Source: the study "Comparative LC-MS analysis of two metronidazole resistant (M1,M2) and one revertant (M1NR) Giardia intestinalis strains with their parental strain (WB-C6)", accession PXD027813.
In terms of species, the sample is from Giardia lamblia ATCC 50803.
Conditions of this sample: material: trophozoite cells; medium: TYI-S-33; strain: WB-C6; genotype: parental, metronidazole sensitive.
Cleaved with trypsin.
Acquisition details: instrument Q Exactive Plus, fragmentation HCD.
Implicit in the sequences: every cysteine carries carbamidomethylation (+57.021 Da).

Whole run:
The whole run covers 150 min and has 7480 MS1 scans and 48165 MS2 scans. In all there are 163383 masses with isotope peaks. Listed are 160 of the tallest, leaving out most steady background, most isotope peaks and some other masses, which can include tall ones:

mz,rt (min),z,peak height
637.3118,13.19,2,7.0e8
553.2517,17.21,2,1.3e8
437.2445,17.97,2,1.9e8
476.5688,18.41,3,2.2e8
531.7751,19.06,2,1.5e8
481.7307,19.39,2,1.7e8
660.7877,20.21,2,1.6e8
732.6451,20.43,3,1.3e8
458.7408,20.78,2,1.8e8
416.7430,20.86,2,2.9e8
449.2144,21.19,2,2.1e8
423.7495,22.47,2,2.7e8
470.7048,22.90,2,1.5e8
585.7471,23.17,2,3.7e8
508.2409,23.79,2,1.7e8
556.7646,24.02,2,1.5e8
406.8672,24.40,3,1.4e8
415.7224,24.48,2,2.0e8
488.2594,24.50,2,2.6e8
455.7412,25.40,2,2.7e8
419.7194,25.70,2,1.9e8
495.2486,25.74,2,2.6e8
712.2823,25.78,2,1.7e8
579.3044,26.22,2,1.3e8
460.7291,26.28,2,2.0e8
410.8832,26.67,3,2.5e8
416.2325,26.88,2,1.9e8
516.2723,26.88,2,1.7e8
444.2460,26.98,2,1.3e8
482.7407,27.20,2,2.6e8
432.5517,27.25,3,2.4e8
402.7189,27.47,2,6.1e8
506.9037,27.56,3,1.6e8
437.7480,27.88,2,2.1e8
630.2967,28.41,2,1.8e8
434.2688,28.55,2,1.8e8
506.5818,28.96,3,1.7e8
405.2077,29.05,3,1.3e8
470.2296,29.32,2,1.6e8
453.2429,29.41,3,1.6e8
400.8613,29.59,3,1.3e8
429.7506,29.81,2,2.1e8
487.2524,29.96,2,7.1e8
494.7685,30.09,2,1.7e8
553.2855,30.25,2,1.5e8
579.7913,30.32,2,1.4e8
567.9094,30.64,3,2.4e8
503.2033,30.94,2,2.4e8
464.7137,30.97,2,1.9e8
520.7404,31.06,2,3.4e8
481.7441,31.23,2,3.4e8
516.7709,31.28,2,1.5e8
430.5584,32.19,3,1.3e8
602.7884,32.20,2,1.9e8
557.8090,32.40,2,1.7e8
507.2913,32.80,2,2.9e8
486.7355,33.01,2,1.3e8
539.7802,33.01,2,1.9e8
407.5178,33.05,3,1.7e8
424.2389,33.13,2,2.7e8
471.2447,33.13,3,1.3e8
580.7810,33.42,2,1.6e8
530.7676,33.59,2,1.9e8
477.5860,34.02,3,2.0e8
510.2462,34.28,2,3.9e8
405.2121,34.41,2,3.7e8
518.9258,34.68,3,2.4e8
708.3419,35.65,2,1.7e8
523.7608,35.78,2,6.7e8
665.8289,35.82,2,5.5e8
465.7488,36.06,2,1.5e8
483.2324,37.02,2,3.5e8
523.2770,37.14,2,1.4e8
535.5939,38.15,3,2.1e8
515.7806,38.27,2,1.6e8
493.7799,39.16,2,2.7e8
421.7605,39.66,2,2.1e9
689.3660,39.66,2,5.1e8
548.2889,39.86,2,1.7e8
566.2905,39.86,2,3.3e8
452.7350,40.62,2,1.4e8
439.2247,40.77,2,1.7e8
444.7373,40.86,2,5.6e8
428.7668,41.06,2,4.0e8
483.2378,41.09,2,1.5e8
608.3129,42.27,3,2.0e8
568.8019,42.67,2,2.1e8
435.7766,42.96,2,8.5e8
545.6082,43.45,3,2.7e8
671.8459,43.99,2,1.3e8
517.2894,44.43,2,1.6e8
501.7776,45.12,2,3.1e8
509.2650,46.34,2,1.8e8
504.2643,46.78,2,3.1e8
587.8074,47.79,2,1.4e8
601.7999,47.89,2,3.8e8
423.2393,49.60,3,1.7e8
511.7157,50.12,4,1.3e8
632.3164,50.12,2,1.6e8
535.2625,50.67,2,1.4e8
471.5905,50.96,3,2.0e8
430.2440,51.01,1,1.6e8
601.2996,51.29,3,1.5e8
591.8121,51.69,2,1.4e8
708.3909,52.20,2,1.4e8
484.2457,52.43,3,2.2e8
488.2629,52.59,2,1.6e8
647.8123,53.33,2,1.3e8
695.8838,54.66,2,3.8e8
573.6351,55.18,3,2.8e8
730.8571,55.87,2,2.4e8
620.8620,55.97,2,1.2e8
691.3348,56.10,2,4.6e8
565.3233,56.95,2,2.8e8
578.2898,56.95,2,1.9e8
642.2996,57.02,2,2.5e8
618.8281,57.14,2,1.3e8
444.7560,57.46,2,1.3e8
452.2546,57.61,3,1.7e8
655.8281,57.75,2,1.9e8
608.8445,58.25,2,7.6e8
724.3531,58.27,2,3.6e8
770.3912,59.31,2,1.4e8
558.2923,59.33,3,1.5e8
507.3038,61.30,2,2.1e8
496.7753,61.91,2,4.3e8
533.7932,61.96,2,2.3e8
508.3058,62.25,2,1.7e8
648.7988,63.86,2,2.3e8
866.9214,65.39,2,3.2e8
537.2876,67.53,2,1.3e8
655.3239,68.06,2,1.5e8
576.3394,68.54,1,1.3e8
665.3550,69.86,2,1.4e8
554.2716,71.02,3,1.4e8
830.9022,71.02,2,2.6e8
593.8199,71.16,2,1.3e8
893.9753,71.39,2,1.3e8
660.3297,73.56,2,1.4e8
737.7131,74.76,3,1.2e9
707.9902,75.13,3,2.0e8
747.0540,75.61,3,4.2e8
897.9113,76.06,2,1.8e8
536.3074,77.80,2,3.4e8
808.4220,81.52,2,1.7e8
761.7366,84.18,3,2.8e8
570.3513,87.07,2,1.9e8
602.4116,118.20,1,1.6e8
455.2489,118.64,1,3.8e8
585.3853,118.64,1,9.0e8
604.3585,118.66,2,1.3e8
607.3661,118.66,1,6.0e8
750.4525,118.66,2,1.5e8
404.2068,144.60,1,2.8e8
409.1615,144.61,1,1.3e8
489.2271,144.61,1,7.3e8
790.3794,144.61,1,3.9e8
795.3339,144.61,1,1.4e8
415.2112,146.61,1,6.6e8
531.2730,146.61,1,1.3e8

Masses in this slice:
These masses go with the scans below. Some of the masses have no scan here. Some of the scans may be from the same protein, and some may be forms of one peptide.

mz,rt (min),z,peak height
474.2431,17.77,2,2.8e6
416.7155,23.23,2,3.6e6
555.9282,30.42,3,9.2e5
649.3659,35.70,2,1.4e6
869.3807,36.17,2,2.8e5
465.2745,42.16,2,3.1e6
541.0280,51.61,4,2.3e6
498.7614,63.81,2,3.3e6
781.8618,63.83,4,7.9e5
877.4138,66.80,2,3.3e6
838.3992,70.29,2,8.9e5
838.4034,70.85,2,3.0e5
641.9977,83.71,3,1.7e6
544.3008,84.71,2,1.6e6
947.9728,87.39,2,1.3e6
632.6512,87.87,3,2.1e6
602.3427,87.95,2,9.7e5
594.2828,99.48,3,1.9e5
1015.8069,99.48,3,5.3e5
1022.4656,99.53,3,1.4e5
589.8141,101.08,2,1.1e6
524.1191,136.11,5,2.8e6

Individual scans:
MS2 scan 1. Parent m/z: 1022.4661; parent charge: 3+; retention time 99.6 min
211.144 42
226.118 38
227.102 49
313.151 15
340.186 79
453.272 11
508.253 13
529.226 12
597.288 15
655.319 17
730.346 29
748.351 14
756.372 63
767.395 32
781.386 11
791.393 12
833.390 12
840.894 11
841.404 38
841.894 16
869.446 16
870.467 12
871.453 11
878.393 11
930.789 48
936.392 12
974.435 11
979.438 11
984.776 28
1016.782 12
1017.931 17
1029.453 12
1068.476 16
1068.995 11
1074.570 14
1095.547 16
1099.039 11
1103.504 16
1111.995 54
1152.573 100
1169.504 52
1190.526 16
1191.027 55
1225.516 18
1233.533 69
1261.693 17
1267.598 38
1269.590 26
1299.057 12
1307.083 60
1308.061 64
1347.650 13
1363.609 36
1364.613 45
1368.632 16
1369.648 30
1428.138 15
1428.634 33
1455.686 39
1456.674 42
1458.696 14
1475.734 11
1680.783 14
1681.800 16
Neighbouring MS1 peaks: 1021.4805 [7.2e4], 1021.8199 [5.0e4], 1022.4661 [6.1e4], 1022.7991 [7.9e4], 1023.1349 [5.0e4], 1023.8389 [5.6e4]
Candidate peptides: no peptide assigned

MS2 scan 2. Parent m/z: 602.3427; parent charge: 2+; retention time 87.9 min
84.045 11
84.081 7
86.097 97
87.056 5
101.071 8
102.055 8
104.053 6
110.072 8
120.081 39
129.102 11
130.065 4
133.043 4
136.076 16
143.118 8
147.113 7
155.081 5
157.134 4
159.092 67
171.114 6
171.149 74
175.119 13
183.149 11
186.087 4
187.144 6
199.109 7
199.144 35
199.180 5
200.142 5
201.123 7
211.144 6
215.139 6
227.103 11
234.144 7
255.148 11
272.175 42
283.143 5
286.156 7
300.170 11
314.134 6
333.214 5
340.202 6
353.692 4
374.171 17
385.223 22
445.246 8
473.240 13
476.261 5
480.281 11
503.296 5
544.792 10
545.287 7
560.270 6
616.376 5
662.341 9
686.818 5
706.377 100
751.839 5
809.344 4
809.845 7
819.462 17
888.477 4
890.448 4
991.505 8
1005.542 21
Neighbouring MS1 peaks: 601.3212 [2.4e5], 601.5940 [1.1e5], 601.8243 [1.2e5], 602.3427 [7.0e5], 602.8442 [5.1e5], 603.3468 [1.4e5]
Candidate peptides:
- VVWIPEFVSK (prob. 0.99)
Protein: Glycogen [starch] synthase (GL50803_00104031, A8BJ21)
Labelled peaks:
| m/z | ion |
|---|---|
| 706.377 | y(6) |
| 86.097 | imm(L/I) |
| 171.149 | a(2) |
| 159.092 | imm(W) |
| 272.175 | int. WI-CO |
| 120.081 | imm(F) |
| 199.144 | b(2) |
| 385.223 | b(3) |
| 1005.542 | y(8) |
| 819.462 | y(7) |
| 374.171 | int. PEF |
| 473.240 | int. PEFV |
| 300.170 | int. WI |
| 84.045 | imm(E-H2O) |
| 183.149 | int. IP-CO |
| 227.103 | int. PE |
| 480.281 | y(4) |
| 129.102 | y(1)-H2O |
| 102.055 | imm(E) |
| 234.144 | y(2) |
| 286.156 | int. VW |
| 147.113 | y(1) |
| 84.081 | imm(K-NH3) |
| 199.109 | int. PE-CO |
| 211.144 | int. IP |
| 560.270 | int. PEFVS |
| 333.214 | y(3) |
| 353.692 | y(6)++ |

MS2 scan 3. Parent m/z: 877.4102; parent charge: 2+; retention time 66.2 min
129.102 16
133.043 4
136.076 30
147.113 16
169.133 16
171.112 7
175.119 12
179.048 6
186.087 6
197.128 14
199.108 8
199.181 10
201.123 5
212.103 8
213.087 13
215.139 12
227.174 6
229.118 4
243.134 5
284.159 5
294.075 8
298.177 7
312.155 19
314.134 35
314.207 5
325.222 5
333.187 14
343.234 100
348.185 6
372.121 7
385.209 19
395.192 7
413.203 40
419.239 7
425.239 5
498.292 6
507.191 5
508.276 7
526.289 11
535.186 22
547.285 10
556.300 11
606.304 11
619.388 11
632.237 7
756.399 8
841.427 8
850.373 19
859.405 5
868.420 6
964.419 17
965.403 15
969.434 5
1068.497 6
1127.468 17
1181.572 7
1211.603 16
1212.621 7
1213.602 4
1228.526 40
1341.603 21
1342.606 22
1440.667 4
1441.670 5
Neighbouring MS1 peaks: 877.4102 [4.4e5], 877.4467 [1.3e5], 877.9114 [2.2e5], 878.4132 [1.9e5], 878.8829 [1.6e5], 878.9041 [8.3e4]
Candidate peptides:
- TPDVITYNGMDVDSAR (prob. 0.99)
Protein: Glycogen [starch] synthase (GL50803_00104031, A8BJ21)
Labelled peaks:
| m/z | ion |
|---|---|
| 1228.526 | y(11) |
| 413.203 | b(4) |
| 314.134 | b(3) |
| 136.076 | imm(Y) |
| 1342.606 | y(12) isotope |
| 1341.603 | y(12) |
| 385.209 | a(4) |
| 850.373 | y(8) |
| 312.155 | int. PDV |
| 964.419 | y(9) |
| 1127.468 | y(10) |
| 333.187 | y(3) |
| 175.119 | y(1) |
| 526.289 | b(5) |
| 547.285 | y(5) |
| 199.108 | b(2) |
| 171.112 | a(2) |
| 508.276 | b(5)-H2O |
| 395.192 | b(4)-H2O |
| 498.292 | a(5) |
| 425.239 | int. PDVI |
| 314.207 | int. VIT |
| 1441.670 | y(13) isotope |
| 1440.667 | y(13) |

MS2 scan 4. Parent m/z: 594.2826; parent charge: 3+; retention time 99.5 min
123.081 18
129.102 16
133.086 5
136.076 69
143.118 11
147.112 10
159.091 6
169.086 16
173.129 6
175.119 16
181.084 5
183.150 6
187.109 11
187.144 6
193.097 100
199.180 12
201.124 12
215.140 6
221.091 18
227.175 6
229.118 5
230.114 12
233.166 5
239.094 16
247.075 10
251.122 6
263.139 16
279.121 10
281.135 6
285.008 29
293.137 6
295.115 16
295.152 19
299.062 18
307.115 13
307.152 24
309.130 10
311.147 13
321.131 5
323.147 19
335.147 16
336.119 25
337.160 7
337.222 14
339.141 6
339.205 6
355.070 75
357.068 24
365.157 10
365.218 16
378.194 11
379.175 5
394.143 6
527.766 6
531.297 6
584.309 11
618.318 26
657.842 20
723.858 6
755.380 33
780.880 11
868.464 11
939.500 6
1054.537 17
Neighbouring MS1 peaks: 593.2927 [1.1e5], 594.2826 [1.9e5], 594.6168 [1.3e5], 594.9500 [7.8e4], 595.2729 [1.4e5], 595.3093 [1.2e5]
Candidate peptides:
- GYDMFLDALHSLNER (prob. 0.99)
Protein: Glycogen [starch] synthase (GL50803_00104031, A8BJ21)
Labelled peaks:
| m/z | ion |
|---|---|
| 193.097 | a(2) |
| 136.076 | imm(Y) |
| 755.380 | y(6) |
| 618.318 | y(5) |
| 336.119 | b(3) |
| 657.842 | y(11)++ |
| 221.091 | b(2) |
| 1054.537 | y(9) |
| 175.119 | y(1) |
| 378.194 | y(6)++ |
| 584.309 | y(10)++ |
| 780.880 | y(13)++ |
| 868.464 | y(7) |
| 939.500 | y(8) |
| 394.143 | int. DMF |
| 527.766 | y(9)++ |

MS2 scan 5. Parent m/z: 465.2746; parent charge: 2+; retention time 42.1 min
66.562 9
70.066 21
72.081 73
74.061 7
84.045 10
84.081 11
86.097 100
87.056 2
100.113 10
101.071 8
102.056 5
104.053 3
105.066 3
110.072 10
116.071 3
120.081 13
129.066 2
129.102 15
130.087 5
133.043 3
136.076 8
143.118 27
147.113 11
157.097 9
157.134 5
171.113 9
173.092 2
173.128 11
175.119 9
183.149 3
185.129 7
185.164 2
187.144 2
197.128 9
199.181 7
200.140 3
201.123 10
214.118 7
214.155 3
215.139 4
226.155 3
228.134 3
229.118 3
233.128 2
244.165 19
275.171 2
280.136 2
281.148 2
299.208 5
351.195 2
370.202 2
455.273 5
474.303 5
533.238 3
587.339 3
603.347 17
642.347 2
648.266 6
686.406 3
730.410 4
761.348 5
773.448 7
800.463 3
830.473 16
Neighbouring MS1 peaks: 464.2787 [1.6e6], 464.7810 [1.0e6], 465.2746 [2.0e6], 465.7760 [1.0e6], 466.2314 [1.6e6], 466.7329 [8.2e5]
Candidate peptides:
- VGGIETVVR (prob. 0.99)
Protein: Glycogen [starch] synthase (GL50803_00104031, A8BJ21)
Labelled peaks:
| m/z | ion |
|---|---|
| 86.097 | imm(L/I) |
| 72.081 | imm(V) |
| 143.118 | int. GI-CO |
| 603.347 | y(5) |
| 830.473 | y(8) |
| 129.102 | a(2) |
| 173.128 | int. TV-CO |
| 201.123 | int. TV |
| 84.045 | imm(E-H2O) |
| 157.097 | b(2) |
| 175.119 | y(1) |
| 171.113 | int. GI |
| 214.118 | b(3) |
| 74.061 | imm(T) |
| 773.448 | y(7) |
| 474.303 | y(4) |
| 102.056 | imm(E) |
| 228.134 | int. GGI |

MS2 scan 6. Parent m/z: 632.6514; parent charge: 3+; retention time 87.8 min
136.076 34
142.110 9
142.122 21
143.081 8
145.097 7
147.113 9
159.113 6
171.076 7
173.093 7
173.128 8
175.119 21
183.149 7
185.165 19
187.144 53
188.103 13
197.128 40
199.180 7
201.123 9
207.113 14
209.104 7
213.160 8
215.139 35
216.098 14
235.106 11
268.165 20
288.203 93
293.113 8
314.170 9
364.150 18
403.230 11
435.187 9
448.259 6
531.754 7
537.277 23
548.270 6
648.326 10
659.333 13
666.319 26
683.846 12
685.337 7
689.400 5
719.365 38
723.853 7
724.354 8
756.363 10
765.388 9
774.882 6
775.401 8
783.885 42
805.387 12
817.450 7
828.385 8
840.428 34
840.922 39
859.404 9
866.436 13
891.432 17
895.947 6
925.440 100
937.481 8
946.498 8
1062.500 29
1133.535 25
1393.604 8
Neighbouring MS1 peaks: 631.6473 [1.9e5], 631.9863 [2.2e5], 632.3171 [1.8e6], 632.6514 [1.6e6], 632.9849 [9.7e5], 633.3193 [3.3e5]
Candidate peptides:
- ITAYEALAHPFYDDLR via the M+1 peak (prob. 0.99)
Protein: Kinase, CMGC GSK (GL50803_0017625, A8BW38)
Labelled peaks:
| m/z | ion |
|---|---|
| 925.440 | y(7) |
| 288.203 | y(2) |
| 187.144 | a(2) |
| 197.128 | b(2)-H2O |
| 215.139 | b(2) |
| 136.076 | imm(Y) |
| 1062.500 | y(8) |
| 1133.535 | y(9) |
| 175.119 | y(1) |
| 268.165 | b(3)-H2O |
| 364.150 | int. AYE |
| 891.432 | y(15)++ |
| 207.113 | int. AY-CO |
| 659.333 | y(11)++ |
| 805.387 | y(13)++ |
| 235.106 | int. AY |
| 403.230 | y(3) |
| 314.170 | int. EAL |
| 435.187 | int. AYEA |
| 828.385 | y(6) |
| 293.113 | int. YE |
| 724.354 | y(12)++ isotope |
| 173.093 | int. TA |
| 723.853 | y(12)++ |
| 209.104 | int. AH |
| 531.754 | y(8)++ |
| 145.097 | int. TA-CO |

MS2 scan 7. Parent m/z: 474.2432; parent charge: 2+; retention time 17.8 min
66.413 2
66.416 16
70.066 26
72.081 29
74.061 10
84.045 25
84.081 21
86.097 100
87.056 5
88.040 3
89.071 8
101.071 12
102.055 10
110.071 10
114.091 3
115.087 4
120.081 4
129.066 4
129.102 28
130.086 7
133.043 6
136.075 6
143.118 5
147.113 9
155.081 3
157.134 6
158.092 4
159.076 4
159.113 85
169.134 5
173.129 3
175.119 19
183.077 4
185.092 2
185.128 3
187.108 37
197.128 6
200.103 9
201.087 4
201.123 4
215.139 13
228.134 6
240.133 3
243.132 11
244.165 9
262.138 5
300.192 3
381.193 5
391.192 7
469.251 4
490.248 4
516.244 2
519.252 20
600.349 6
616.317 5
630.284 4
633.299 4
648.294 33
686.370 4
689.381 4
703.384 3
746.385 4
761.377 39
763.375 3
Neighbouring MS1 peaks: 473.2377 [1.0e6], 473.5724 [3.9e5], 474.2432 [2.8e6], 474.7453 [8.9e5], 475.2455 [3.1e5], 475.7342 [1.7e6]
Candidate peptides:
- SVIEQSER (prob. 0.99)
Protein: Glycogen [starch] synthase (GL50803_00104031, A8BJ21)
Labelled peaks:
| m/z | ion |
|---|---|
| 86.097 | imm(L/I) |
| 159.113 | a(2) |
| 761.377 | y(6) |
| 187.108 | b(2) |
| 648.294 | y(5) |
| 72.081 | imm(V) |
| 84.045 | imm(E-H2O) |
| 519.252 | y(4) |
| 175.119 | y(1) |
| 215.139 | int. IE-CO |
| 101.071 | imm(Q) |
| 243.132 | int. IE |
| 102.055 | imm(E) |
| 391.192 | y(3) |
| 381.193 | y(6)++ |
| 158.092 | y(1)-NH3 |
| 630.284 | y(5)-H2O |
| 300.192 | b(3) |

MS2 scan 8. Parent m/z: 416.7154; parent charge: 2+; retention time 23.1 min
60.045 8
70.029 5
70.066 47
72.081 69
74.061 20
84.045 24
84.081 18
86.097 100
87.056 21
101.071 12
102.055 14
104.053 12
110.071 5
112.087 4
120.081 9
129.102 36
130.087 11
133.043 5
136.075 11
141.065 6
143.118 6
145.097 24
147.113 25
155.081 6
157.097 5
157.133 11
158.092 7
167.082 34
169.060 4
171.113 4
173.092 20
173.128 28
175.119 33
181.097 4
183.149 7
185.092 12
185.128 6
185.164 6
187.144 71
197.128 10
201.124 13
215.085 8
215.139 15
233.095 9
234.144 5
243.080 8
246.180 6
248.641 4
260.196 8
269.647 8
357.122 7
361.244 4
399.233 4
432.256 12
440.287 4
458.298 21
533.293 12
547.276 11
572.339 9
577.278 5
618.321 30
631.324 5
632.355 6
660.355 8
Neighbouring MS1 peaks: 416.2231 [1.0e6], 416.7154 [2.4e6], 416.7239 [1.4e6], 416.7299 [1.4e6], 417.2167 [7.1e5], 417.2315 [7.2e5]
Candidate peptides:
- EMNPTLK (prob. 0.99)
Protein: Kinase, CMGC GSK (GL50803_0017625, A8BW38)
Labelled peaks:
| m/z | ion |
|---|---|
| 86.097 | imm(L/I) |
| 70.066 | imm(P) |
| 129.102 | y(1)-H2O |
| 147.113 | y(1) |
| 84.045 | imm(E-H2O) |
| 458.298 | y(4) |
| 87.056 | imm(N) |
| 74.061 | imm(T) |
| 84.081 | imm(K-NH3) |
| 102.055 | a(1) |
| 104.053 | imm(M) |
| 130.087 | y(1)-NH3 |
| 572.339 | y(5) |
| 233.095 | a(2) |
| 243.080 | b(2)-H2O |
| 260.196 | y(2) |
| 357.122 | b(3)-H2O |
| 361.244 | y(3) |
| 440.287 | y(4)-H2O |

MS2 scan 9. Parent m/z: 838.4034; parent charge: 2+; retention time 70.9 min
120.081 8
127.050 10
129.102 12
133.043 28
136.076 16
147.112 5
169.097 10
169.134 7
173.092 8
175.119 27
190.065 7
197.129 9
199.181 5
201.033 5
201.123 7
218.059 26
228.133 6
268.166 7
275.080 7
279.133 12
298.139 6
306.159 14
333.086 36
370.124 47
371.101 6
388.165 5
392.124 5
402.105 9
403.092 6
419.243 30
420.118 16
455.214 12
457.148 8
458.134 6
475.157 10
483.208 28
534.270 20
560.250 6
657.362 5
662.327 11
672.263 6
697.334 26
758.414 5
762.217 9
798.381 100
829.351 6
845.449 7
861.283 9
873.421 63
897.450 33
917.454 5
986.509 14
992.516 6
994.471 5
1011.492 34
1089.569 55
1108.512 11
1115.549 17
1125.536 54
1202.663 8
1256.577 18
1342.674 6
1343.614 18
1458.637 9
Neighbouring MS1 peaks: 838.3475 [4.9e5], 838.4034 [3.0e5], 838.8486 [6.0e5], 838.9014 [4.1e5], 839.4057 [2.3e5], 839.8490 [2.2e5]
Candidate peptides:
- TACNLEIPNPGFGER via the M+1 peak (prob. 0.99)
Protein: Glycogen [starch] synthase (GL50803_00104031, A8BJ21)
Labelled peaks:
| m/z | ion |
|---|---|
| 873.421 | y(8) |
| 133.043 | imm(C(cam)) |
| 175.119 | y(1) |
| 1115.549 | y(10) |
| 986.509 | y(9) |
| 662.327 | y(6) |
| 120.081 | imm(F) |
| 173.092 | b(2) |
| 672.263 | b(6)-NH3 |
| 560.250 | b(5) |
| 1342.674 | y(12) |

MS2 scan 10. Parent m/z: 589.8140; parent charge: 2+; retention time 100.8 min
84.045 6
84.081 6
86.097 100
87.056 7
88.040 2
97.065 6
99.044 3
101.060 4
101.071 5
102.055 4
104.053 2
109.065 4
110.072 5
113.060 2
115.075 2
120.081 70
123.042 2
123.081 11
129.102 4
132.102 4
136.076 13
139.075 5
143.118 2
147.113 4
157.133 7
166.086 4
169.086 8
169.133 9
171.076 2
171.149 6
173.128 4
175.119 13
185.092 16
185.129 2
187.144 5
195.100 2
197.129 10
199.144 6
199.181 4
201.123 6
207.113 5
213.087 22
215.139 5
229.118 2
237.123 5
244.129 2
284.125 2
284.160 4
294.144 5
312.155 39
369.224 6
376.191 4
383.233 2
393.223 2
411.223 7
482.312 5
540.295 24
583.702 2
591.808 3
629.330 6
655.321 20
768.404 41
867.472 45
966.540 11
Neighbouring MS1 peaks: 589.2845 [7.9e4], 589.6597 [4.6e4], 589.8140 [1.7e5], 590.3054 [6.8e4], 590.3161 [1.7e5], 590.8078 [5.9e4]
Candidate peptides:
- DPVVLDFFAR (prob. 0.99)
Protein: Kinase, CMGC GSK (GL50803_0017625, A8BW38)
Labelled peaks:
| m/z | ion |
|---|---|
| 86.097 | imm(L/I) |
| 120.081 | imm(F) |
| 867.472 | y(7) |
| 768.404 | y(6) |
| 312.155 | b(3) |
| 540.295 | y(4) |
| 213.087 | b(2) |
| 655.321 | y(5) |
| 185.092 | a(2) |
| 175.119 | y(1) |
| 966.540 | y(8) |
| 197.129 | int. PV |
| 169.133 | int. PV-CO |
| 411.223 | b(4) |
| 201.123 | int. LD-CO |
| 199.144 | int. VV |
| 171.149 | int. VV-CO |
| 294.144 | b(3)-H2O |
| 284.160 | a(3) |
| 393.223 | y(3) |
| 88.040 | a(1) |
| 229.118 | int. LD |

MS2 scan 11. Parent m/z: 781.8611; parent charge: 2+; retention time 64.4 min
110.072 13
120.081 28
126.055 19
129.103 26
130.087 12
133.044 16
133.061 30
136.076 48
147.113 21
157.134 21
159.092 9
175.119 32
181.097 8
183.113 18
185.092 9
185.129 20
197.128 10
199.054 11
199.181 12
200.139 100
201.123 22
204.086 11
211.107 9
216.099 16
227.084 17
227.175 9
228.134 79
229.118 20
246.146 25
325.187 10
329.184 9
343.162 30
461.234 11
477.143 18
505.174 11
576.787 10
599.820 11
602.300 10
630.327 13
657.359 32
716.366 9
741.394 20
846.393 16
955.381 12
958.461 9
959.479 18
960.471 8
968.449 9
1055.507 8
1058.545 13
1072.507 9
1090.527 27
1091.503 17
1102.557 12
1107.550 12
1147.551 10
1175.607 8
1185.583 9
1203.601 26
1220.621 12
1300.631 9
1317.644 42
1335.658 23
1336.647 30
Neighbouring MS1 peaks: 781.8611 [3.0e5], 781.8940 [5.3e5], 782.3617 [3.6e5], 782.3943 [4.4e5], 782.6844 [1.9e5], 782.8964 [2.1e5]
Candidate peptides: unknown

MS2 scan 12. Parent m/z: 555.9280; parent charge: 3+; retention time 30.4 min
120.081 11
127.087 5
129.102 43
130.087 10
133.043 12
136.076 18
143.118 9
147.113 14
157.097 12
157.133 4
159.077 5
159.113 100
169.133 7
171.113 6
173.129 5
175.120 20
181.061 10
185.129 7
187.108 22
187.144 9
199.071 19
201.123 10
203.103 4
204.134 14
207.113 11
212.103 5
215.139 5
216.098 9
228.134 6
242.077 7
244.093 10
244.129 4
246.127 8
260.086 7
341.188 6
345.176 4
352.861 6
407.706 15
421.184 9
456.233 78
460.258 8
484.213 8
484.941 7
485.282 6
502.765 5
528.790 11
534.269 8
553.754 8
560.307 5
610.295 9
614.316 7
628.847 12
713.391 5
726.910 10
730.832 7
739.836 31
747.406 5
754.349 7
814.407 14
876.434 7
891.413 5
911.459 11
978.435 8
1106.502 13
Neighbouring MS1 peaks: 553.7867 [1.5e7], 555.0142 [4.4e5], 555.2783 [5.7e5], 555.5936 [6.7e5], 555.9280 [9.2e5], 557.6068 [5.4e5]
Candidate peptides:
- SVGSDIGASHSYYHGK via the M+1 peak (prob. 0.99)
Protein: Glycogen [starch] synthase (GL50803_00104031, A8BJ21)
Labelled peaks:
| m/z | ion |
|---|---|
| 159.113 | a(2) |
| 129.102 | y(1)-H2O |
| 739.836 | y(14)++ |
| 187.108 | b(2) |
| 136.076 | imm(Y) |
| 147.113 | y(1) |
| 204.134 | y(2) |
| 1106.502 | y(10) |
| 130.087 | y(1)-NH3 |
| 610.295 | y(11)++ |
| 216.098 | int. GAS |
| 553.754 | y(10)++ |
| 978.435 | y(8) |
| 242.077 | int. GSD-H2O |
| 260.086 | int. GSD |
| 730.832 | y(14)-H2O++ |
| 754.349 | y(6) |
| 891.413 | y(7) |
| 244.129 | b(3) |

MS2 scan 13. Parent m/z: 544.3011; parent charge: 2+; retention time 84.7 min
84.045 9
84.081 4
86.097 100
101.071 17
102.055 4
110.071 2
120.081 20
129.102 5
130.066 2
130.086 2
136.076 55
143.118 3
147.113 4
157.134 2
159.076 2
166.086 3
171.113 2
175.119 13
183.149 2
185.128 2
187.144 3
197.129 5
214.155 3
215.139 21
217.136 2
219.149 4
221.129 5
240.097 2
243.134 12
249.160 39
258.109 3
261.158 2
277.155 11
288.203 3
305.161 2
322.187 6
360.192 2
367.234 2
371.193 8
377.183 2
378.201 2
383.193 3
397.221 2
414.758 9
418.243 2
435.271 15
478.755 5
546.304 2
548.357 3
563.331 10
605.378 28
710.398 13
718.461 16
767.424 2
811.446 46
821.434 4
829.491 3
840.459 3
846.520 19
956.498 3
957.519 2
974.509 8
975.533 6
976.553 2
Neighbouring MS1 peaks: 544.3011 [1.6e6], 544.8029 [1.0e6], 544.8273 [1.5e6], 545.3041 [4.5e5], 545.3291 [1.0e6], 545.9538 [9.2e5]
Candidate peptides:
- LYTFQFLR (prob. 0.99)
Protein: Kinase, CMGC GSK (GL50803_0017625, A8BW38)
Labelled peaks:
| m/z | ion |
|---|---|
| 86.097 | imm(L/I) |
| 136.076 | imm(Y) |
| 811.446 | y(6) |
| 249.160 | a(2) |
| 120.081 | imm(F) |
| 101.071 | imm(Q) |
| 435.271 | y(3) |
| 175.119 | y(1) |
| 710.398 | y(5) |
| 277.155 | b(2) |
| 563.331 | y(4) |
| 84.045 | imm(Q-NH3) |
| 974.509 | y(7) |
| 478.755 | y(7)-H2O++ |
| 956.498 | y(7)-H2O |
| 288.203 | y(2) |
| 378.201 | b(3) |
| 418.243 | y(3)-NH3 |
| 377.183 | int. TFQ |
| 546.304 | y(4)-NH3 |
| 397.221 | y(6)-H2O++ |
| 360.192 | b(3)-H2O |
| 261.158 | int. FL |
Another precursor seems to contribute: LEQLGLLFR/2 at m/z 544.83, with b(2) 243.134, y(2) 322.187, b(3) 371.193, y(4) 548.357, y(5) 605.378, y(6) 718.461, y(7) 846.520

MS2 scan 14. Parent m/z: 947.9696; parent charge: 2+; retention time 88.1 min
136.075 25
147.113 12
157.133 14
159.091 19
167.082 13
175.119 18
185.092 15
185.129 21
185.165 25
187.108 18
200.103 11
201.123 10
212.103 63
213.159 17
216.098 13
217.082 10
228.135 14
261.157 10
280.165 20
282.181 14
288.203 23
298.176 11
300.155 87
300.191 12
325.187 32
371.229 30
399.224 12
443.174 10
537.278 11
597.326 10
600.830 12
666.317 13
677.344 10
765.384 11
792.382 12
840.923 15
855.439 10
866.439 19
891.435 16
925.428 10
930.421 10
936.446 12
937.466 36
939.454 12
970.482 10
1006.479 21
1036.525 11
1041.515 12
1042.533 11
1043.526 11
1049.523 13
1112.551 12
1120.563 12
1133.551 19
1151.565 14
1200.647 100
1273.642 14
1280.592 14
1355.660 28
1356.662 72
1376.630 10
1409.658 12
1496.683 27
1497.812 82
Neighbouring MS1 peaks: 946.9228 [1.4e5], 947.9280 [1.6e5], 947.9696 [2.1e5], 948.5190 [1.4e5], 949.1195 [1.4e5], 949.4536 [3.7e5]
Candidate peptides:
- ITAYEALAHPFYDDLR (prob. 0.60)
Protein: Kinase, CMGC GSK (GL50803_0017625, A8BW38), if the peptide is right
Labelled peaks:
| m/z | ion |
|---|---|
| 136.075 | imm(Y) |
| 288.203 | y(2) |
| 1133.551 | y(9) |
| 175.119 | y(1) |
| 891.435 | y(15)++ |
| 1049.523 | b(10)-H2O |
| 939.454 | p-NH3++ |
| 970.482 | b(9) |
| 925.428 | y(7) |
Another precursor seems to contribute: IADVPSIPLVVDTDNVTK/2 at m/z 948.52, with y(1) 147.113, b(2) 185.129, b(3) 300.155, b(4) 399.224, y(6) 677.344, y(11) 1200.647, y(14) 1497.812

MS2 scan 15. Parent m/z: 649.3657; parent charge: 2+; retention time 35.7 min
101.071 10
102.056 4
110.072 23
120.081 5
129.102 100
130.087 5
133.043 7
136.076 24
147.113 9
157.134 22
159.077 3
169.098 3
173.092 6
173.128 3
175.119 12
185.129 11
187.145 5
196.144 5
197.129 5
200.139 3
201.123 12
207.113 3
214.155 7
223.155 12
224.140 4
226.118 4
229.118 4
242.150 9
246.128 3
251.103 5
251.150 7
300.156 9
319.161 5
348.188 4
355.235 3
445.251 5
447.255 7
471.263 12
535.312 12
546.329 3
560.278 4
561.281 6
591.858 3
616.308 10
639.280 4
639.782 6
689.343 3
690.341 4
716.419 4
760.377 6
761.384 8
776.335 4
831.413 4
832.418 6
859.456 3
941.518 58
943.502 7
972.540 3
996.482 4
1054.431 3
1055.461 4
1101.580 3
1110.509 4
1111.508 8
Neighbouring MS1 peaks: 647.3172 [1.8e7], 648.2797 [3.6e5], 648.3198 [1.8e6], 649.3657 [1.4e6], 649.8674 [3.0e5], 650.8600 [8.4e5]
Candidate peptides:
- DLKPQNTLVNR (prob. 0.95)
Protein: Kinase, CMGC GSK (GL50803_0017625, A8BW38)
Labelled peaks:
| m/z | ion |
|---|---|
| 941.518 | y(8) |
| 471.263 | y(8)++ |
| 175.119 | y(1) |
| 535.312 | y(9)++ |
| 201.123 | a(2) |
| 101.071 | imm(Q) |
| 716.419 | y(6) |
| 229.118 | b(2) |
| 591.858 | y(10)++ |

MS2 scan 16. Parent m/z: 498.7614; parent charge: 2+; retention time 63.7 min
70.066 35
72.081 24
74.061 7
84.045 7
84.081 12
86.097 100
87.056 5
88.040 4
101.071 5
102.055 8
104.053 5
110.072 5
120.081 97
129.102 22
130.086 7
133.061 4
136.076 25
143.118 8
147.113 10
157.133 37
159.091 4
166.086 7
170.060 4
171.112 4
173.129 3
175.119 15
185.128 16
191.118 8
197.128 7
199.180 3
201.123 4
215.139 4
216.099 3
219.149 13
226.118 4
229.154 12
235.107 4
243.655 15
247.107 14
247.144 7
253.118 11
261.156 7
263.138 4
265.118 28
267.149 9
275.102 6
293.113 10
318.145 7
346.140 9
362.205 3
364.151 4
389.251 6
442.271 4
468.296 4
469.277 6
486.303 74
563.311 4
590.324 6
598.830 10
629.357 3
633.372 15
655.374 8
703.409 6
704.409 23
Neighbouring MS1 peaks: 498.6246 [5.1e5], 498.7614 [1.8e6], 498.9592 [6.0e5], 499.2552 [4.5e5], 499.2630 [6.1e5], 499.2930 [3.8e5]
Candidate peptides:
- EYAFPTIR (prob. 0.99)
Protein: Kinase, CMGC GSK (GL50803_0017625, A8BW38)
Labelled peaks:
| m/z | ion |
|---|---|
| 86.097 | imm(L/I) |
| 120.081 | imm(F) |
| 486.303 | y(4) |
| 70.066 | imm(P) |
| 265.118 | a(2) |
| 136.076 | imm(Y) |
| 704.409 | y(6) |
| 243.655 | y(4)++ |
| 633.372 | y(5) |
| 175.119 | y(1) |
| 293.113 | b(2) |
| 346.140 | b(3)-H2O |
| 102.055 | a(1) |
| 84.045 | imm(E-H2O) |
| 197.128 | int. TI-H2O |
| 74.061 | imm(T) |
| 275.102 | b(2)-H2O |
| 389.251 | y(3) |
| 469.277 | y(4)-NH3 |
| 235.107 | int. YA |
| 468.296 | y(4)-H2O |
| 215.139 | int. TI |
| 364.151 | b(3) |

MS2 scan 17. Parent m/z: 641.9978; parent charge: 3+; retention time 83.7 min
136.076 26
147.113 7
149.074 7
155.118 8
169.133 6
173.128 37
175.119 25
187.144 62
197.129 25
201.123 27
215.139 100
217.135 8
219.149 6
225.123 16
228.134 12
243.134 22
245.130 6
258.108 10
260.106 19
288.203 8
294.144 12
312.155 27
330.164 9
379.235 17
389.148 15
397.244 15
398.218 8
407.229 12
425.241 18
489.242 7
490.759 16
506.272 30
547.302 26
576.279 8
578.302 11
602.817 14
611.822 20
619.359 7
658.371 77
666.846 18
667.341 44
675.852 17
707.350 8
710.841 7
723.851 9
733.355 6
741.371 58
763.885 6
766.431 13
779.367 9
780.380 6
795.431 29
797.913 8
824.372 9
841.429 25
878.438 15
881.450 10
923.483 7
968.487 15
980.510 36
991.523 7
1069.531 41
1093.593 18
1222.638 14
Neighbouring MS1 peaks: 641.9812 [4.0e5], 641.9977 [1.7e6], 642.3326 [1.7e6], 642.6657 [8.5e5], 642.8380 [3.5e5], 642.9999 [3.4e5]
Candidate peptides:
- ELSIMQELGQHPCIIR (prob. 0.99)
Protein: Kinase, CMGC GSK (GL50803_0017625, A8BW38)
Labelled peaks:
| m/z | ion |
|---|---|
| 215.139 | a(2) |
| 658.371 | y(5) |
| 741.371 | y(12)++ |
| 667.341 | y(11)-NH3++ |
| 173.128 | int. LS-CO |
| 980.510 | y(8) |
| 795.431 | y(6) |
| 312.155 | b(3)-H2O |
| 201.123 | int. LS |
| 547.302 | y(9)++ |
| 841.429 | y(14)++ |
| 175.119 | y(1) |
| 243.134 | b(2) |
| 611.822 | y(10)++ |
| 260.106 | int. MQ |
| 1093.593 | y(9) |
| 425.241 | b(4)-H2O |
| 666.846 | y(11)-H2O++ |
| 675.852 | y(11)++ |
| 225.123 | b(2)-H2O |
| 490.759 | y(8)++ |
| 389.148 | int. MQE |
| 1222.638 | y(10) |
| 602.817 | y(10)-H2O++ |
| 258.108 | int. QE |
| 330.164 | b(3) |
| 797.913 | y(13)++ |
| 398.218 | y(6)++ |
| 217.135 | int. IM-CO |
| 288.203 | y(2) |
| 923.483 | y(7) |
| 245.130 | int. IM |

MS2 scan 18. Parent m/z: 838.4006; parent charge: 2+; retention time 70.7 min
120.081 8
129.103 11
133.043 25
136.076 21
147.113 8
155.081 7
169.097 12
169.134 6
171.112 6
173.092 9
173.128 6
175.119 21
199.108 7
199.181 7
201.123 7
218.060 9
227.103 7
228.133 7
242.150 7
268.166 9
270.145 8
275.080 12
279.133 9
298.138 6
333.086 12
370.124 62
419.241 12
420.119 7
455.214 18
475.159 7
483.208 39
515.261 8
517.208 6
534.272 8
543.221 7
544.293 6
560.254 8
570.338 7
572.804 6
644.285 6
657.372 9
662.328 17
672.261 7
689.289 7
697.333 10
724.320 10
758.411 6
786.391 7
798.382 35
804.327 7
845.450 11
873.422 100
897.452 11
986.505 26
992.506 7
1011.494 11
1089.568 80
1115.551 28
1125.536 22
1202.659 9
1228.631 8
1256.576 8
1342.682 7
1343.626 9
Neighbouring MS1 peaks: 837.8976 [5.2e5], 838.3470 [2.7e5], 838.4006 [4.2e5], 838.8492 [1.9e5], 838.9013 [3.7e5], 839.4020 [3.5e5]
Candidate peptides:
- TACNLEIPNPGFGER via the M+1 peak (prob. 0.99)
Protein: Glycogen [starch] synthase (GL50803_00104031, A8BJ21)
Labelled peaks:
| m/z | ion |
|---|---|
| 873.422 | y(8) |
| 1115.551 | y(10) |
| 986.505 | y(9) |
| 133.043 | imm(C(cam)) |
| 175.119 | y(1) |
| 662.328 | y(6) |
| 173.092 | b(2) |
| 120.081 | imm(F) |
| 1228.631 | y(11) |
| 560.254 | b(5) |
| 543.221 | b(5)-NH3 |
| 672.261 | b(6)-NH3 |
| 1342.682 | y(12) |
| 155.081 | b(2)-H2O |
| 689.289 | b(6) |
| 517.208 | int. CNLE |

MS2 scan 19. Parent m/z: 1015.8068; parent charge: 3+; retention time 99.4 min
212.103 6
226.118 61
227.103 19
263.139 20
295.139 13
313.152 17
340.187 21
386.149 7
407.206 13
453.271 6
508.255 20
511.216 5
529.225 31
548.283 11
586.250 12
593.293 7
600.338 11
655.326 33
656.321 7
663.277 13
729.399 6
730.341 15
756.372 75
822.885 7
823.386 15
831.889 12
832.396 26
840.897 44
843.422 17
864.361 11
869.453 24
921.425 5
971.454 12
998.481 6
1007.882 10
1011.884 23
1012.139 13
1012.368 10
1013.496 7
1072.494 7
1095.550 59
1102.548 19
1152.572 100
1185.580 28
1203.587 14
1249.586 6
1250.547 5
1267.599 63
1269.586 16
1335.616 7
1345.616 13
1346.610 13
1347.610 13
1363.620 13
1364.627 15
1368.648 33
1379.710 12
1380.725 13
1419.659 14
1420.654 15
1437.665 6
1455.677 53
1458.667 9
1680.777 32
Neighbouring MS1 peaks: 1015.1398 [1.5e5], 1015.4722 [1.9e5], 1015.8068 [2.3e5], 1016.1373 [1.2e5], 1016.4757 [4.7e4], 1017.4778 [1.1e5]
Candidate peptides:
- LPELFQDSTATCPQSTDGPEITFTTMR via the M+2 peak (prob. 0.99)
Protein: Kinase, CMGC GSK (GL50803_0017625, A8BW38)
Labelled peaks:
| m/z | ion |
|---|---|
| 1152.572 | y(10) |
| 756.372 | y(6) |
| 1267.599 | y(11) |
| 226.118 | int. PQ |
| 1095.550 | y(9) |
| 1455.677 | y(13) |
| 840.897 | y(15)++ |
| 655.326 | y(5) |
| 1368.648 | y(12) |
| 1680.777 | y(15) |
| 529.225 | int. PQSTD |
| 1185.580 | b(11)-H2O |
| 832.396 | y(15)-H2O++ isotope |
| 869.453 | y(7) |
| 340.187 | b(3) |
| 508.255 | y(4) |
| 1102.548 | b(10) |
| 227.103 | int. PE |
| 843.422 | b(7) |
| 313.152 | int. PQS |
| 1364.627 | b(12) isotope |
| 730.341 | int. PELFQD |
| 1203.587 | b(11) |
| 1347.610 | b(12)-H2O 2nd isotope |
| 1363.620 | b(12) |
| 407.206 | y(3) |
| 1346.610 | b(12)-H2O isotope |
| 1345.616 | b(12)-H2O |
| 295.139 | int. PQS-H2O |
| 831.889 | y(15)-H2O++ |
| 586.250 | int. PQSTDG |
| 548.283 | y(9)++ |
| 600.338 | b(5) |
| 1335.616 | a(12) |
| 386.149 | int. CPQ |
| 1013.496 | b(9)-H2O |
| 453.271 | b(4) |
| 1249.586 | y(11)-H2O |
| 1437.665 | y(13)-H2O |

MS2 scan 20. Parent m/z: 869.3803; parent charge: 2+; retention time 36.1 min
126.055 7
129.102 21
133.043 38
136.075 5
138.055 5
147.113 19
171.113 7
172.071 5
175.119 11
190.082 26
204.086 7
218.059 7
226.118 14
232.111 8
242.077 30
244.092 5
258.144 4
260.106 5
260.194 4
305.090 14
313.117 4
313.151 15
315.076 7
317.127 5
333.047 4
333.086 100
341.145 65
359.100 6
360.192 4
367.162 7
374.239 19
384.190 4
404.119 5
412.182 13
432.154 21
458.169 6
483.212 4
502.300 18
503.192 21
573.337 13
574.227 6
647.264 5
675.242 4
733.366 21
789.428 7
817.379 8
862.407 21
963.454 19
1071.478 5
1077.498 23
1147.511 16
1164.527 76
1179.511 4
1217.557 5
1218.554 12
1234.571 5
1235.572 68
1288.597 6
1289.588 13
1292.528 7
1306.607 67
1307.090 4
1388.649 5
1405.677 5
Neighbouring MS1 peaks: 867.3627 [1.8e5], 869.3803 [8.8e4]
Candidate peptides:
- DGCVAASNTECAQNLK (prob. 0.99)
Protein: VSP (GL50803_0050066, A0A644F8A3)
Labelled peaks:
| m/z | ion |
|---|---|
| 333.086 | b(3) |
| 1164.527 | y(10) |
| 1235.572 | y(11) |
| 1306.607 | y(12) |
| 133.043 | imm(C(cam)) |
| 1077.498 | y(9) |
| 503.192 | b(5) |
| 432.154 | b(4) |
| 862.407 | y(7) |
| 733.366 | y(6) |
| 129.102 | y(1)-H2O |
| 374.239 | y(3) |
| 147.113 | y(1) |
| 963.454 | y(8) |
| 502.300 | y(4) |
| 1147.511 | y(10)-NH3 |
| 305.090 | a(3) |
| 573.337 | y(5) |
| 1289.588 | y(12)-NH3 |
| 1218.554 | y(11)-NH3 |
| 232.111 | int. CV-CO |
| 315.076 | b(3)-H2O |
| 171.113 | int. VA |
| 218.059 | int. GC |
| 574.227 | b(6) |
| 1288.597 | y(12)-H2O |
| 1405.677 | y(13) |
| 317.127 | int. GCV |
| 1217.557 | y(11)-H2O |
| 1388.649 | y(13)-NH3 |
| 260.106 | int. CV |
| 260.194 | y(2) |

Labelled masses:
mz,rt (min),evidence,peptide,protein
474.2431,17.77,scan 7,SVIEQSER,Glycogen [starch] synthase (A8BJ21)
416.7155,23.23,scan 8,EMNPTLK,"Kinase, CMGC GSK (A8BW38)"
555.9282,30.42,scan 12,SVGSDIGASHSYYHGK via the M+1 peak,Glycogen [starch] synthase (A8BJ21)
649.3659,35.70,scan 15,DLKPQNTLVNR,"Kinase, CMGC GSK (A8BW38)"
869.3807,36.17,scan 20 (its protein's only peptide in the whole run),DGCVAASNTECAQNLK,VSP (A0A644F8A3) (rests on one peptide)
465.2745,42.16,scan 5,VGGIETVVR,Glycogen [starch] synthase (A8BJ21)
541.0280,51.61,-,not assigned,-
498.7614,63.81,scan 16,EYAFPTIR,"Kinase, CMGC GSK (A8BW38)"
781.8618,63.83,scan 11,not assigned,-
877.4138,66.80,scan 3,TPDVITYNGMDVDSAR,Glycogen [starch] synthase (A8BJ21)
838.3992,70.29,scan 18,TACNLEIPNPGFGER via the M+1 peak,Glycogen [starch] synthase (A8BJ21)
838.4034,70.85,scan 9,TACNLEIPNPGFGER via the M+1 peak,Glycogen [starch] synthase (A8BJ21)
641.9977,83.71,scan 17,ELSIMQELGQHPCIIR,"Kinase, CMGC GSK (A8BW38)"
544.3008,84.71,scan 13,LYTFQFLR,"Kinase, CMGC GSK (A8BW38)"
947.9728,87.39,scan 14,ITAYEALAHPFYDDLR (uncertain),"Kinase, CMGC GSK (A8BW38), if the peptide is right"
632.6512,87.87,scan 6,ITAYEALAHPFYDDLR via the M+1 peak,"Kinase, CMGC GSK (A8BW38)"
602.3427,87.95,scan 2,VVWIPEFVSK,Glycogen [starch] synthase (A8BJ21)
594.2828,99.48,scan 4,GYDMFLDALHSLNER,Glycogen [starch] synthase (A8BJ21)
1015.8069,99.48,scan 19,LPELFQDSTATCPQSTDGPEITFTTMR via the M+2 peak,"Kinase, CMGC GSK (A8BW38)"
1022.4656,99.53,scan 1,not assigned,-
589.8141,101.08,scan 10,DPVVLDFFAR,"Kinase, CMGC GSK (A8BW38)"
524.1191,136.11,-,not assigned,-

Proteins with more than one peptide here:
- Scans 2, 3, 4, 5, 7, 9, 12 and 18: 7 peptides of Glycogen [starch] synthase (GL50803_00104031, A8BJ21). These scans cover residues 31-39, 137-151, 298-329, 363-377, 516-525 and 593-600 of its 753 residues.
- Scans 6, 8, 10, 13, 15, 16, 17 and 19: 8 peptides of Kinase, CMGC GSK (GL50803_0017625, A8BW38). These scans cover residues 6-32, 68-83, 133-140, 154-164, 256-270, 282-291 and 301-316 of its 350 residues. Scan 14 may belong here too.